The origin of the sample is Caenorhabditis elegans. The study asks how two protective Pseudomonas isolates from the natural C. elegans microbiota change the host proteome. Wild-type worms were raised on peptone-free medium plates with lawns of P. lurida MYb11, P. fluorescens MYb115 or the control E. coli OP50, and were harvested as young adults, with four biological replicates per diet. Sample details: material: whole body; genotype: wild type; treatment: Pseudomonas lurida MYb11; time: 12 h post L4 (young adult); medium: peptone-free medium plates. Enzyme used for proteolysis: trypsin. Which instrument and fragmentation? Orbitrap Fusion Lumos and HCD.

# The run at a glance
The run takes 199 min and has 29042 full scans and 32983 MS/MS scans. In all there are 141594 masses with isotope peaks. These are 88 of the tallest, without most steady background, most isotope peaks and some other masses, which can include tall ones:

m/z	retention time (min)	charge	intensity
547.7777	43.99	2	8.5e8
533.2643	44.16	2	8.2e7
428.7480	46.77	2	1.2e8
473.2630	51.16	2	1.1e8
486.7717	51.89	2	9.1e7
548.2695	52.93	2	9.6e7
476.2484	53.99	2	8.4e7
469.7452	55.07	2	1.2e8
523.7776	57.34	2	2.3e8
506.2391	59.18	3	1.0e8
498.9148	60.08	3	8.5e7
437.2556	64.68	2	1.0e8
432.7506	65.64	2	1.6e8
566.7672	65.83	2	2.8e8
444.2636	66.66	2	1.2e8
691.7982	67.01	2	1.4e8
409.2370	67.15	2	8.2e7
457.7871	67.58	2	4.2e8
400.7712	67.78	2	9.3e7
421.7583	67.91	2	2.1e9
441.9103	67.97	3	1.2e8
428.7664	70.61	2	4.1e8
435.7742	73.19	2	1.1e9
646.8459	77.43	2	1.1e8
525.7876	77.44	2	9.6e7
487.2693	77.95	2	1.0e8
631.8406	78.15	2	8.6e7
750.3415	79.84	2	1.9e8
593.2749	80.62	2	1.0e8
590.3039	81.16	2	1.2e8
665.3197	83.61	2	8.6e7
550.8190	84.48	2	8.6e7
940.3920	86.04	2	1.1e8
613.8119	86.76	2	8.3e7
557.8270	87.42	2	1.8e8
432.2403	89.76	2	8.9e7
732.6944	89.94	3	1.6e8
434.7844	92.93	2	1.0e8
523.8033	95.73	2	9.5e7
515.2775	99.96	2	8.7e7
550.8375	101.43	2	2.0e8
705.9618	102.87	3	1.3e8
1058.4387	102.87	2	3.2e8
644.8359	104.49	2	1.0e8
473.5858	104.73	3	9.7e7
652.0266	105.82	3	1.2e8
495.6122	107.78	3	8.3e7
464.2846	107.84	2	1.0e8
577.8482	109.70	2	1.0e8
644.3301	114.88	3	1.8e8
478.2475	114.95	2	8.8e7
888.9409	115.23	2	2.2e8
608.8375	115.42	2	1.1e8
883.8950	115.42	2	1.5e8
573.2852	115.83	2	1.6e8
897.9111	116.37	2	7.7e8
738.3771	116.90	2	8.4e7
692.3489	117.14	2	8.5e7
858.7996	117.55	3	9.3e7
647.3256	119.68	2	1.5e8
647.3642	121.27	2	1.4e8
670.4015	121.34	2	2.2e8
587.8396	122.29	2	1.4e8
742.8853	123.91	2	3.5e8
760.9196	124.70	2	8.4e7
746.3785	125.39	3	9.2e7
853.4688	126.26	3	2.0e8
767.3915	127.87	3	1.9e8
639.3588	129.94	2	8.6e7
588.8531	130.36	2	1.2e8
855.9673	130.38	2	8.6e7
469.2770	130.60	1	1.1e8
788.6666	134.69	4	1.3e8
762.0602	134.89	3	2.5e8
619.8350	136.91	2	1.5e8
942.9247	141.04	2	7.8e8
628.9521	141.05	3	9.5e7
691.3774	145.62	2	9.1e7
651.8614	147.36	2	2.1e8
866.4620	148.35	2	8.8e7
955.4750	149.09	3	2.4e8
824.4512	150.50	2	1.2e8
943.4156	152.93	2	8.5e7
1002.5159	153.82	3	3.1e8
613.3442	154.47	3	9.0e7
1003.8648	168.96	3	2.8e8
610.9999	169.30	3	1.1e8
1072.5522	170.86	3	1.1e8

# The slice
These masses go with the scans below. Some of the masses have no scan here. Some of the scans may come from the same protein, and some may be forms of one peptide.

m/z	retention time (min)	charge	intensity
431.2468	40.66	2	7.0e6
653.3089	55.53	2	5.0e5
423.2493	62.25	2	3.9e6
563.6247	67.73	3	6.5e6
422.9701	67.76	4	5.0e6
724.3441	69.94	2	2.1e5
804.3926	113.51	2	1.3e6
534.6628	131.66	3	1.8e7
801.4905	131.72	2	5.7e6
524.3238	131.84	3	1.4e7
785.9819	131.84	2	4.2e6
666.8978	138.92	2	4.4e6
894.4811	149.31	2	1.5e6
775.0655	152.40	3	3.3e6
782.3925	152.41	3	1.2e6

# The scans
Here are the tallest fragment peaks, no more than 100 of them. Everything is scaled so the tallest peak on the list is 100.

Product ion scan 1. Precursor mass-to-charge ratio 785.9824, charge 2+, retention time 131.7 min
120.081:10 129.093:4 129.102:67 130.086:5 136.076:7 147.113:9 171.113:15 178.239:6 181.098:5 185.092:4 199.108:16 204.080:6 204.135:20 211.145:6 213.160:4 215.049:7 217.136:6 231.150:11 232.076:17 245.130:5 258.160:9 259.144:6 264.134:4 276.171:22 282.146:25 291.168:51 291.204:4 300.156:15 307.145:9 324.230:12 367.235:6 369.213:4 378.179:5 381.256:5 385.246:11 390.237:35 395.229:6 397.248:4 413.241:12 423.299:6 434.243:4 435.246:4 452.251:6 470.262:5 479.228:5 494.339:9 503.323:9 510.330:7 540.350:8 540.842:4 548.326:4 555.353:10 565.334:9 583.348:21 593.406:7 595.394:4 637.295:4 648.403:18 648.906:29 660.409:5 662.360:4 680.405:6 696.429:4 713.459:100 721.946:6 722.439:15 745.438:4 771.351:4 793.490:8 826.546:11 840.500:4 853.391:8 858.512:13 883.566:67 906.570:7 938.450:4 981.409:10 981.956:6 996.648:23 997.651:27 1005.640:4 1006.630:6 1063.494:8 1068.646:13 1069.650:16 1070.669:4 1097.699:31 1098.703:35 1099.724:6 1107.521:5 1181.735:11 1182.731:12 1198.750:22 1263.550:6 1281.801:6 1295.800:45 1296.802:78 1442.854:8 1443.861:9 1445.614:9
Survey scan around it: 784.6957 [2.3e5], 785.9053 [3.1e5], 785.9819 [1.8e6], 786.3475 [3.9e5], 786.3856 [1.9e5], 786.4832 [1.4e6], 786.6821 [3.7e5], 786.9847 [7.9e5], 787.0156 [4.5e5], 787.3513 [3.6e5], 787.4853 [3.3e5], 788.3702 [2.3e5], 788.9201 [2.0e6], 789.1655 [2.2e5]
Best match: KFPTTLGLPLIVSGK, secure, 99%
Peaks accounted for: 147.113 -> y1; 204.135 -> y2; 291.168 -> y3; 390.237 -> y4; 503.323 -> y5; 713.459 -> y7; 826.546 -> y8; 883.566 -> y9; 996.648 -> y10; 1097.699 -> y11; 1198.750 -> y12; 1295.800 -> y13; 648.403 -> y13++; 1442.854 -> y14; 721.946 -> y14++; 276.171 -> b2; 858.512 -> b8; 1068.646 -> b10; 1181.735 -> b11; 129.102 -> y1-H2O; 130.086 -> y1-NH3; 696.429 -> y7-NH3; 540.350 -> y11-H2O++; 540.842 -> y11-NH3++; 258.160 -> b2-H2O; 259.144 -> b2-NH3; 840.500 -> b8-H2O; 171.113 -> internal LG; 181.098 -> internal PT-H2O; 199.108 -> internal PT; 211.145 -> internal LP; 213.160 -> internal IV; 217.136 -> internal FP-CO; 245.130 -> internal FP; 282.146 -> internal PTT-H2O; 300.156 -> internal PTT; 324.230 -> internal LPL; 385.246 -> internal TLGL; 413.241 -> internal PTTL; 423.299 -> internal PLIV; 470.262 -> internal PTTLG; 510.330 -> internal PLIVS; 583.348 -> internal PTTLGL; 120.081 -> immonium F; 648.906 -> y13++ M+1; 997.651 -> y10 M+1; 1069.650 -> b10 M+1; 1098.703 -> y11 M+1; 1182.731 -> b11 M+1; 1443.861 -> y14 M+1

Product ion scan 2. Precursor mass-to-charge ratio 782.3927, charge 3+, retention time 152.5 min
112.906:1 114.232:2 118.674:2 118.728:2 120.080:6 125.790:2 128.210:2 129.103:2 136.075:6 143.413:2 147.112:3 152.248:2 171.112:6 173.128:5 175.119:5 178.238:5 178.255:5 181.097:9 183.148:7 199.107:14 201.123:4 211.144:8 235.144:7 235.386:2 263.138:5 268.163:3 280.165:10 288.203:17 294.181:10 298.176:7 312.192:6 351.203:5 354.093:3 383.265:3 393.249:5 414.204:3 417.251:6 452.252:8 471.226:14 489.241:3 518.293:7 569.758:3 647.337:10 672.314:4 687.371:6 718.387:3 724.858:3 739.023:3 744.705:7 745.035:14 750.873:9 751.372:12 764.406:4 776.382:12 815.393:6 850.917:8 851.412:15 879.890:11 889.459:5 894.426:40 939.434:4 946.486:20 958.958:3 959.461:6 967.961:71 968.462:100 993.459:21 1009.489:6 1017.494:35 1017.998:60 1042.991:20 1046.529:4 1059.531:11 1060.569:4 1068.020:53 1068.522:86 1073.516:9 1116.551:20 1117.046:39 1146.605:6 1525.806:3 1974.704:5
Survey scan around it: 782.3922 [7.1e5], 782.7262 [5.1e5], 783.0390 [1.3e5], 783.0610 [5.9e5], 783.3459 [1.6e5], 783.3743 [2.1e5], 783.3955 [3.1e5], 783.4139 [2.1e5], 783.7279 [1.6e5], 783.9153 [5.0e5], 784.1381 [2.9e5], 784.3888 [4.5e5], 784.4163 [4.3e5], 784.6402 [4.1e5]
Best match: IPTVFSAEGQFSLGLEETELR with a sodium ion in place of a proton (+21.982 Da); the site is not settled, probable, 90%
Peaks accounted for: 175.119 -> y1; 288.203 -> y2; 417.251 -> y3; 518.293 -> y4; 647.337 -> y5; 776.382 -> y6; 889.459 -> y7; 946.486 -> y8; 1146.605 -> y10; 815.393 -> y14++; 850.917 -> y15++; 894.426 -> y16++; 967.961 -> y17++; 1017.494 -> y18++; 1068.020 -> y19++; 1116.551 -> y20++; 744.705 -> y20+++; 211.144 -> b2; 312.192 -> b3; 958.958 -> y17-H2O++; 959.461 -> y17-NH3++; 294.181 -> b3-H2O; 393.249 -> b4-H2O; 183.148 -> a2; 280.165 -> internal PTV-H2O; 298.176 -> internal PTV; 120.080 -> immonium F; 745.035 -> y20+++ M+1; 851.412 -> y15++ M+1; 968.462 -> y17++ M+1; 1017.998 -> y18++ M+1; 1068.522 -> y19++ M+1; 1117.046 -> y20++ M+1

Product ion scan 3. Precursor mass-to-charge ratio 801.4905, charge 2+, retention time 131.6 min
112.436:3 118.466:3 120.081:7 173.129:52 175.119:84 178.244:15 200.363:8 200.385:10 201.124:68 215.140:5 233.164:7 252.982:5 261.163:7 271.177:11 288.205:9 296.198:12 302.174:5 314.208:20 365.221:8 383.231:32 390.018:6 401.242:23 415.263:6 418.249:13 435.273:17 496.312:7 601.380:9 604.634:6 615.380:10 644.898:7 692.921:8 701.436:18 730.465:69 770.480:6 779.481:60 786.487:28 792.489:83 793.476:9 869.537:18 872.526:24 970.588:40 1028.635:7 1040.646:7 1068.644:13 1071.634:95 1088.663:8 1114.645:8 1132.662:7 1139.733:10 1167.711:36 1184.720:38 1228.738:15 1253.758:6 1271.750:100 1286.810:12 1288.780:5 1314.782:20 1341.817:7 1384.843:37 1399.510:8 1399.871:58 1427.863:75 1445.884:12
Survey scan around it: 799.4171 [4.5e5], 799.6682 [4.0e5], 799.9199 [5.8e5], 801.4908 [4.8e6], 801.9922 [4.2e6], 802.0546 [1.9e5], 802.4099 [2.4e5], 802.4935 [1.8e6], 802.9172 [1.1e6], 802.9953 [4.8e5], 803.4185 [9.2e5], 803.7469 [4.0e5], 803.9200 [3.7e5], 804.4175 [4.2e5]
Best match: SIISLTTRPVVFLR, secure, 99%
Peaks accounted for: 175.119 -> y1; 288.205 -> y2; 435.273 -> y3; 730.465 -> y6; 1088.663 -> y9; 601.380 -> y10++; 1288.780 -> y11; 644.898 -> y11++; 701.436 -> y12++; 201.124 -> b2; 314.208 -> b3; 401.242 -> b4; 615.380 -> b6; 872.526 -> b8; 1068.644 -> b10; 1167.711 -> b11; 1314.782 -> b12; 1427.863 -> b13; 271.177 -> y2-NH3; 418.249 -> y3-NH3; 869.537 -> y7-NH3; 970.588 -> y8-NH3; 1071.634 -> y9-NH3; 1184.720 -> y10-NH3; 1271.750 -> y11-NH3; 1384.843 -> y12-NH3; 692.921 -> y12-NH3++; 296.198 -> b3-H2O; 383.231 -> b4-H2O; 496.312 -> b5-H2O; 173.129 -> a2; 1040.646 -> a10; 1399.871 -> a13; 792.489 -> precursor-H2O++; 215.140 -> internal LT; 233.164 -> internal FL-CO; 261.163 -> internal FL; 302.174 -> internal SLT; 120.081 -> immonium F

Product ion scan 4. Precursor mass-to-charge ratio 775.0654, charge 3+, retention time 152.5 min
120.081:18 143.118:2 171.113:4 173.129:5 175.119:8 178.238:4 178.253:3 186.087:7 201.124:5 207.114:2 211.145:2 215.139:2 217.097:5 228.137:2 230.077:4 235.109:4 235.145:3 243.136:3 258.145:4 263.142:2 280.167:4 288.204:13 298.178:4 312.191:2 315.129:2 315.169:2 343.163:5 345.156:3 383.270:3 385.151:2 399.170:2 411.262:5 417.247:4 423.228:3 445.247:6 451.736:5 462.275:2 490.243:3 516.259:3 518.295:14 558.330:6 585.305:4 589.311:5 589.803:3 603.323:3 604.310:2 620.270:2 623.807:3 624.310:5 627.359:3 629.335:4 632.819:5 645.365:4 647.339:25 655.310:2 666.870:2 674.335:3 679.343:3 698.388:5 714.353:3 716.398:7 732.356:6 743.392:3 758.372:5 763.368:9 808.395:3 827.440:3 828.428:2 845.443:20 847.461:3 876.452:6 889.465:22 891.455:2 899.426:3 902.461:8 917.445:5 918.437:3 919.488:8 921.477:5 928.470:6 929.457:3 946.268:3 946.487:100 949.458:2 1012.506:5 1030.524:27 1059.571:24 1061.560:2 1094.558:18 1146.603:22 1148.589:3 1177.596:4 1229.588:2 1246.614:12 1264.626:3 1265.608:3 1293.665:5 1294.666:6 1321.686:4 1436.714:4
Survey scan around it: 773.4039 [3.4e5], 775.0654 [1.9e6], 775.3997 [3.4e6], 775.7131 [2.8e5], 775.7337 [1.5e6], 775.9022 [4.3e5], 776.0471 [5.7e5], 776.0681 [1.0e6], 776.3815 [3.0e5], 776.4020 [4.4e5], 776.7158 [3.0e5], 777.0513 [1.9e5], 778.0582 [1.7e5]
Compared with scan 2, this peptide measures about 21.98 Da lighter. The peaks in common include that scan's y1, y2, y3, y4, y5, y7, y8 and y10.
Best match: IPTVFSAEGQFSLGLEETELR, secure, 98%
Peaks accounted for: 175.119 -> y1; 288.204 -> y2; 417.247 -> y3; 518.295 -> y4; 647.339 -> y5; 889.465 -> y7; 946.487 -> y8; 1059.571 -> y9; 1146.603 -> y10; 1293.665 -> y11; 211.145 -> b2; 312.191 -> b3; 411.262 -> b4; 558.330 -> b5; 645.365 -> b6; 716.398 -> b7; 845.443 -> b8; 902.461 -> b9; 1030.524 -> b10; 1177.596 -> b11; 1264.626 -> b12; 315.169 -> y5-H2O++; 758.372 -> y6-H2O; 928.470 -> y8-H2O; 929.457 -> y8-NH3; 698.388 -> b7-H2O; 1012.506 -> b10-H2O; 1246.614 -> b12-H2O; 143.118 -> internal LG-CO; 171.113 -> internal LG; 173.129 -> internal TV-CO; 186.087 -> internal GQ; 201.124 -> internal TV; 207.114 -> internal FS-CO; 215.139 -> internal LE-CO; 217.097 -> internal FS-H2O; 235.109 -> internal FS; 243.136 -> internal LE; 258.145 -> internal SLG; 280.167 -> internal PTV-H2O; 298.178 -> internal PTV; 315.129 -> internal EGQ; 445.247 -> internal PTVF; 120.081 -> immonium F; 1294.666 -> y11 M+1

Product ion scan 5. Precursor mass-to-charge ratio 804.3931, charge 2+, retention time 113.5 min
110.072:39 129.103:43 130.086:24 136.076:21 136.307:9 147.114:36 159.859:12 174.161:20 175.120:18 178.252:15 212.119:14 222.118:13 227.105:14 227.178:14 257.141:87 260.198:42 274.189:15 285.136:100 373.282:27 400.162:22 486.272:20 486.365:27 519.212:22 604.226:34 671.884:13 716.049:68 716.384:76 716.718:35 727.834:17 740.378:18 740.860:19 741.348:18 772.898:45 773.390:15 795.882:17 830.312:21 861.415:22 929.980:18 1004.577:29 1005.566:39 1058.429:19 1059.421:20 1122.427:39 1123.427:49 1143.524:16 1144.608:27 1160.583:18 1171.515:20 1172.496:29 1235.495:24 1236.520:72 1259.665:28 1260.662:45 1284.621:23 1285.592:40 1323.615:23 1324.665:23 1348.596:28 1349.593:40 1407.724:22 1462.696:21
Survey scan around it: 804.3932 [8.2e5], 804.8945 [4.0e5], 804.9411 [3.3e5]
Best match: HFN[Deamidated]GM[Oxidation]PEYELLIK, secure, 99%
Peaks accounted for: 147.114 -> y1; 260.198 -> y2; 373.282 -> y3; 486.365 -> y4; 1004.577 -> y8; 285.136 -> b2; 400.162 -> b3; 604.226 -> b5; 830.312 -> b7; 1122.427 -> b9; 1235.495 -> b10; 1348.596 -> b11; 129.103 -> y1-H2O; 130.086 -> y1-NH3; 1259.665 -> y11-CH4SO; 1058.429 -> b9-CH4SO; 1171.515 -> b10-CH4SO; 257.141 -> a2; 795.882 -> precursor-NH3++; 519.212 -> internal PEYE; 110.072 -> immonium H; 136.076 -> immonium Y; 1123.427 -> b9 M+1; 1349.593 -> b11 M+1

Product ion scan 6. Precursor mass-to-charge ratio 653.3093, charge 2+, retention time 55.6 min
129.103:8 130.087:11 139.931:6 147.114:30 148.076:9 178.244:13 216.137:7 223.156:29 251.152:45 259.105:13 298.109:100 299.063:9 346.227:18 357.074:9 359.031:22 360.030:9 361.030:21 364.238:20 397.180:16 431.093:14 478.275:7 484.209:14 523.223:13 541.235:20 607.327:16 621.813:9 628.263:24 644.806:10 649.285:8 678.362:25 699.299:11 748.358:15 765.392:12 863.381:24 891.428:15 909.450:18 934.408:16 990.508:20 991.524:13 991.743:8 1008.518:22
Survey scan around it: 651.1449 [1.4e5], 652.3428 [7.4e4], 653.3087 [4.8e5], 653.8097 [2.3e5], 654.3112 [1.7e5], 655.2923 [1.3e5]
Best match: HLLNEASGSVC[Trioxidation]K, probable, 90%
Peaks accounted for: 147.114 -> y1; 298.109 -> y2; 397.180 -> y3; 484.209 -> y4; 541.235 -> y5; 628.263 -> y6; 699.299 -> y7; 251.152 -> b2; 364.238 -> b3; 478.275 -> b4; 607.327 -> b5; 678.362 -> b6; 765.392 -> b7; 909.450 -> b9; 1008.518 -> b10; 129.103 -> y1-H2O; 130.087 -> y1-NH3; 523.223 -> y5-H2O; 346.227 -> b3-H2O; 748.358 -> b7-NH3; 891.428 -> b9-H2O; 990.508 -> b10-H2O; 223.156 -> a2; 644.806 -> precursor-NH3++

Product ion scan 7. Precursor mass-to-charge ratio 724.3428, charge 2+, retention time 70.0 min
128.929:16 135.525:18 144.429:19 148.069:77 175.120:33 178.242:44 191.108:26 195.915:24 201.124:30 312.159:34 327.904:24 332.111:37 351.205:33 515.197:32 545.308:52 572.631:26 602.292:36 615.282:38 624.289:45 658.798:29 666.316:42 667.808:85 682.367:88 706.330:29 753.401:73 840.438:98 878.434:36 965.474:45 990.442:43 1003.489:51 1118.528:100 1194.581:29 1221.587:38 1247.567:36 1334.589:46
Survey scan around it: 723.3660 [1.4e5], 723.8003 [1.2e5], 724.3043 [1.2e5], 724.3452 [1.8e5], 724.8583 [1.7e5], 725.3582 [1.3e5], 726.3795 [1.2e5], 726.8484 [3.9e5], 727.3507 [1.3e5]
Best match: LSEDYSAHQIER, secure, 99%
Peaks accounted for: 175.120 -> y1; 545.308 -> y4; 682.367 -> y5; 753.401 -> y6; 840.438 -> y7; 1003.489 -> y8; 1118.528 -> y9; 1247.567 -> y10; 624.289 -> y10++; 1334.589 -> y11; 667.808 -> y11++; 201.124 -> b2; 615.282 -> y10-H2O++; 658.798 -> y11-H2O++; 312.159 -> b3-H2O; 332.111 -> internal SED

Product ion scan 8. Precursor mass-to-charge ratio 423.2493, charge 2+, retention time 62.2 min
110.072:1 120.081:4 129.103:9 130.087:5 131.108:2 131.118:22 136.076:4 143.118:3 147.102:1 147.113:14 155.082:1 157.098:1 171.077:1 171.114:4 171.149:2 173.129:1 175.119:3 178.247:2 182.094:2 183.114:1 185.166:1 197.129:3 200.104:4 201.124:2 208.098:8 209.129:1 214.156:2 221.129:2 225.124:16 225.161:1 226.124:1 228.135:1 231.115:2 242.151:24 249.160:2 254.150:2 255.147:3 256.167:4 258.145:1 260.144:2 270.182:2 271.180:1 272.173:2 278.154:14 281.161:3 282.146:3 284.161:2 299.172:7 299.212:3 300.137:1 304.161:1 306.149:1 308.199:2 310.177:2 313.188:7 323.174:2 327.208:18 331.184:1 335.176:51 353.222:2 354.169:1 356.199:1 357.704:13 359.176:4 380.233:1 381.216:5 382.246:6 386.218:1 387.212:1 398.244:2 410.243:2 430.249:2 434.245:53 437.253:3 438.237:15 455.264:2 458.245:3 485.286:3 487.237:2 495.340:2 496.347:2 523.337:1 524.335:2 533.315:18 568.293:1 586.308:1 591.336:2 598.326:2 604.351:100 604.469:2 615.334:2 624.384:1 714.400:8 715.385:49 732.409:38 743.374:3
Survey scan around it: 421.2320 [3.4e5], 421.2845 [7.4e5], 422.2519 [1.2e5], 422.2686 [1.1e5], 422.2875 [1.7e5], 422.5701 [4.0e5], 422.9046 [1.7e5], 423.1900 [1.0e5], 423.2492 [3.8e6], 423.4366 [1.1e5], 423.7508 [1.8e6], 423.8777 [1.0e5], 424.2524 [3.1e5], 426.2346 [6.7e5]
Best match: IQAVVGMK, secure, 99%
Peaks accounted for: 147.113 -> y1; 278.154 -> y2; 335.176 -> y3; 434.245 -> y4; 533.315 -> y5; 604.351 -> y6; 732.409 -> y7; 242.151 -> b2; 313.188 -> b3; 129.103 -> y1-H2O; 130.087 -> y1-NH3; 260.144 -> y2-H2O; 715.385 -> y7-NH3; 225.124 -> b2-NH3; 214.156 -> a2; 143.118 -> internal AV-CO; 157.098 -> internal VG; 171.114 -> internal AV; 200.104 -> internal QA; 256.167 -> internal VVG; 270.182 -> internal AVV; 299.172 -> internal QAV; 398.244 -> internal QAVV

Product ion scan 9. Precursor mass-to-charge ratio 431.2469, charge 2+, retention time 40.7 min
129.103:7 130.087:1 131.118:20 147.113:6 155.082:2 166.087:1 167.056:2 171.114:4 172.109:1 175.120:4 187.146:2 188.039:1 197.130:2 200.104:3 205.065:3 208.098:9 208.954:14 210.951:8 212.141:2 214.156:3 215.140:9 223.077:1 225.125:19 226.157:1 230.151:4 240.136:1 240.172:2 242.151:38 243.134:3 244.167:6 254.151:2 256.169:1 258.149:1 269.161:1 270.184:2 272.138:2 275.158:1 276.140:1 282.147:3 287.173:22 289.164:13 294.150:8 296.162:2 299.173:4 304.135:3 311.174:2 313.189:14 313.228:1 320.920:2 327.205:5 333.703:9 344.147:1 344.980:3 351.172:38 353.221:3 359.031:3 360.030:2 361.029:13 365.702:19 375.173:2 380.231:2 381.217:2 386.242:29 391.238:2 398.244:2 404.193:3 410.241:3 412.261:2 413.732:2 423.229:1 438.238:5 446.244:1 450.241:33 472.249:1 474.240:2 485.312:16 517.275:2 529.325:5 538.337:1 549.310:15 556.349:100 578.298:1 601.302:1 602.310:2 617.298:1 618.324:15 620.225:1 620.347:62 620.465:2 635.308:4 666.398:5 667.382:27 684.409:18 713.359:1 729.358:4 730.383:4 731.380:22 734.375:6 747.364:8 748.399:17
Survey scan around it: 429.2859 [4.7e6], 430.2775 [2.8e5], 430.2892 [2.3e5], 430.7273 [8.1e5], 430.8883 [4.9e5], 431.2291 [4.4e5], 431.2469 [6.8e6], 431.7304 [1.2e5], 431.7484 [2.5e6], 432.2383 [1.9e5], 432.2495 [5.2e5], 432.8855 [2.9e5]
Compared with scan 8, the neutral mass is about 16.00 Da heavier. The peaks in common include that scan's b2, b3 and y1. Moved by the same mass: scan 8's y2 to 294.150, y3 to 351.172, y4 to 450.241, y5 to 549.310, y6 to 620.347.
Best match: IQAVVGM[Oxidation]K, secure, 99%
Peaks accounted for: 147.113 -> y1; 294.150 -> y2; 351.172 -> y3; 450.241 -> y4; 549.310 -> y5; 275.158 -> y5++; 620.347 -> y6; 242.151 -> b2; 313.189 -> b3; 412.261 -> b4; 129.103 -> y1-H2O; 130.087 -> y1-NH3; 230.151 -> y2-CH4SO; 276.140 -> y2-H2O; 287.173 -> y3-CH4SO; 386.242 -> y4-CH4SO; 485.312 -> y5-CH4SO; 556.349 -> y6-CH4SO; 684.409 -> y7-CH4SO; 731.380 -> y7-NH3; 225.125 -> b2-NH3; 296.162 -> b3-NH3; 214.156 -> a2; 256.169 -> internal VVG; 270.184 -> internal AVV; 299.173 -> internal QAV; 304.135 -> internal VGM[Oxidation]; 327.205 -> internal AVVG; 398.244 -> internal QAVV

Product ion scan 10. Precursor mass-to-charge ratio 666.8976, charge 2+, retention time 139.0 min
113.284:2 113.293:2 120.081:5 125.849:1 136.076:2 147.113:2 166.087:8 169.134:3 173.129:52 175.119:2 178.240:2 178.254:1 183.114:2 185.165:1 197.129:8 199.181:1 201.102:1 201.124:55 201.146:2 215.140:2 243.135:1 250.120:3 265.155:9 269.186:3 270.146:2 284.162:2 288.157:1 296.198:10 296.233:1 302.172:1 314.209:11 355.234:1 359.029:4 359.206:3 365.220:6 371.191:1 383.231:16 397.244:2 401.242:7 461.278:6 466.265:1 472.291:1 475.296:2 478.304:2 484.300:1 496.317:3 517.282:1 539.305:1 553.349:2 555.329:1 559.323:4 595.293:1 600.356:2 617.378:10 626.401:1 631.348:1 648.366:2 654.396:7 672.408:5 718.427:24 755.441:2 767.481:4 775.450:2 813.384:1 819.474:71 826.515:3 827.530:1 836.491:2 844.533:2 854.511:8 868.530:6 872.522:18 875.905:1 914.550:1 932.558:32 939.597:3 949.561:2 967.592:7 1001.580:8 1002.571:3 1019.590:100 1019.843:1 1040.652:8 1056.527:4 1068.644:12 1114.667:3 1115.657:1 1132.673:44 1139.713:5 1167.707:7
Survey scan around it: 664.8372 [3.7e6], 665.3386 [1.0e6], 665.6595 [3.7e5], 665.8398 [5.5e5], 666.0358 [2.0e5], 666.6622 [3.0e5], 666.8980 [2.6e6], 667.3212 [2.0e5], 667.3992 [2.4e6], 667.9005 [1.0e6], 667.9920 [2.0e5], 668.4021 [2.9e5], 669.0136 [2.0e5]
Compared with scan 3, this peptide measures about 269.19 Da lighter. The peaks in common include that scan's b2, b3, b4, b8, b10 and b11. Shifted by that mass: scan 3's y3 to 166.087 (y1 here), y6 to 461.278 (y4 here), y9 to 819.474 (y7 here), y11 to 1019.590 (y9 here).
Best match: SIISLTTRPVVF, secure, 99%
Peaks accounted for: 166.087 -> y1; 265.155 -> y2; 461.278 -> y4; 617.378 -> y5; 718.427 -> y6; 819.474 -> y7; 932.558 -> y8; 1019.590 -> y9; 1132.673 -> y10; 201.124 -> b2; 314.209 -> b3; 401.242 -> b4; 872.522 -> b8; 1068.644 -> b10; 1167.707 -> b11; 600.356 -> y5-NH3; 914.550 -> y8-H2O; 1001.580 -> y9-H2O; 1002.571 -> y9-NH3; 1114.667 -> y10-H2O; 1115.657 -> y10-NH3; 183.114 -> b2-H2O; 296.198 -> b3-H2O; 383.231 -> b4-H2O; 496.317 -> b5-H2O; 854.511 -> b8-H2O; 173.129 -> a2; 844.533 -> a8; 1040.652 -> a10; 1139.713 -> a11; 169.134 -> internal PV-CO; 197.129 -> internal PV; 215.140 -> internal LT; 284.162 -> internal SLT-H2O; 302.172 -> internal SLT; 359.206 -> internal TTR; 472.291 -> internal LTTR; 120.081 -> immonium F

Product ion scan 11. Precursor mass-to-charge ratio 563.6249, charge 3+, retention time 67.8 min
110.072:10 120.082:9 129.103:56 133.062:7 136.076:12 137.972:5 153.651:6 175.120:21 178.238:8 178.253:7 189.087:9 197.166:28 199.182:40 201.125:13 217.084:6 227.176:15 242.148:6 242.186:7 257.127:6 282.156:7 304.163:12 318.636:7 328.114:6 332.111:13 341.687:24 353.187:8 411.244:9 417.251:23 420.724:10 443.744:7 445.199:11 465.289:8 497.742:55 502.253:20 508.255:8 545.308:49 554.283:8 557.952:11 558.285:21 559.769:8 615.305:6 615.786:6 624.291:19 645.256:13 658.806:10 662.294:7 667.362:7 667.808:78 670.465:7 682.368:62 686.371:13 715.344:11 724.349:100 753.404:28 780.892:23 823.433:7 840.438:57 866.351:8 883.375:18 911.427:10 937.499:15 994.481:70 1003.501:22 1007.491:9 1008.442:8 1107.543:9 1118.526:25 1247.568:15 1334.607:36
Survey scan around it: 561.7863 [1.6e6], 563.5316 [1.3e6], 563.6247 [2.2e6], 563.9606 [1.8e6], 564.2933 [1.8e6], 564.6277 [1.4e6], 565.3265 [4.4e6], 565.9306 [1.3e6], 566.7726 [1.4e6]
Compared with scan 7, this peptide measures about 241.18 Da heavier. The peaks in common include that scan's y6, y7, y8, y9, y10, y10++, y11 and y11++.
Best match: KILSEDYSAHQIER, secure, 99%
Peaks accounted for: 175.120 -> y1; 304.163 -> y2; 417.251 -> y3; 545.308 -> y4; 682.368 -> y5; 341.687 -> y5++; 753.404 -> y6; 840.438 -> y7; 420.724 -> y7++; 1003.501 -> y8; 502.253 -> y8++; 1118.526 -> y9; 559.769 -> y9++; 1247.568 -> y10; 624.291 -> y10++; 1334.607 -> y11; 667.808 -> y11++; 724.349 -> y12++; 780.892 -> y13++; 242.186 -> b2; 686.371 -> b6; 658.806 -> y11-H2O++; 715.344 -> y12-H2O++; 557.952 -> precursor-NH3+++; 189.087 -> internal SE-CO; 199.182 -> internal IL-CO; 201.125 -> internal LS; 217.084 -> internal SE; 227.176 -> internal IL; 332.111 -> internal SED; 445.199 -> internal LSED; 508.255 -> internal HQIE; 110.072 -> immonium H; 136.076 -> immonium Y; 558.285 -> precursor-NH3+++ M+1

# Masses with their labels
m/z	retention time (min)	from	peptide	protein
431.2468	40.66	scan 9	IQAVVGM[Oxidation]K	vit-1
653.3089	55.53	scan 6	HLLNEASGSVC[Trioxidation]K	vit-1
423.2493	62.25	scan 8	IQAVVGMK	vit-1
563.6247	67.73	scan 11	KILSEDYSAHQIER	vit-1
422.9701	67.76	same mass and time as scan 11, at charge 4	KILSEDYSAHQIER	vit-1
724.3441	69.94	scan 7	LSEDYSAHQIER	vit-1
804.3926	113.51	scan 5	HFN[Deamidated]GM[Oxidation]PEYELLIK	vit-1
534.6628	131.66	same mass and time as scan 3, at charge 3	SIISLTTRPVVFLR	vit-1
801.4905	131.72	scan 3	SIISLTTRPVVFLR	vit-1
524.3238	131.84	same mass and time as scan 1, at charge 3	KFPTTLGLPLIVSGK	vit-1
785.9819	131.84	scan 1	KFPTTLGLPLIVSGK	vit-1
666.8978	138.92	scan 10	SIISLTTRPVVF	vit-1
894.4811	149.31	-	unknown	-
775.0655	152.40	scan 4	IPTVFSAEGQFSLGLEETELR	vit-1
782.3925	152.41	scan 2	IPTVFSAEGQFSLGLEETELR plus a sodium ion in place of a proton (+21.982 Da), site not determined	vit-1

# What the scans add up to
- Scans 1, 2, 3, 4, 5, 6, 7, 8, 9, 10 and 11: 9 peptides of Vitellogenin-1 (vit-1, P55155). These scans cover residues 835-870, 912-919, 936-949, 1193-1205, 1302-1313 and 1390-1403 of its 1616 residues.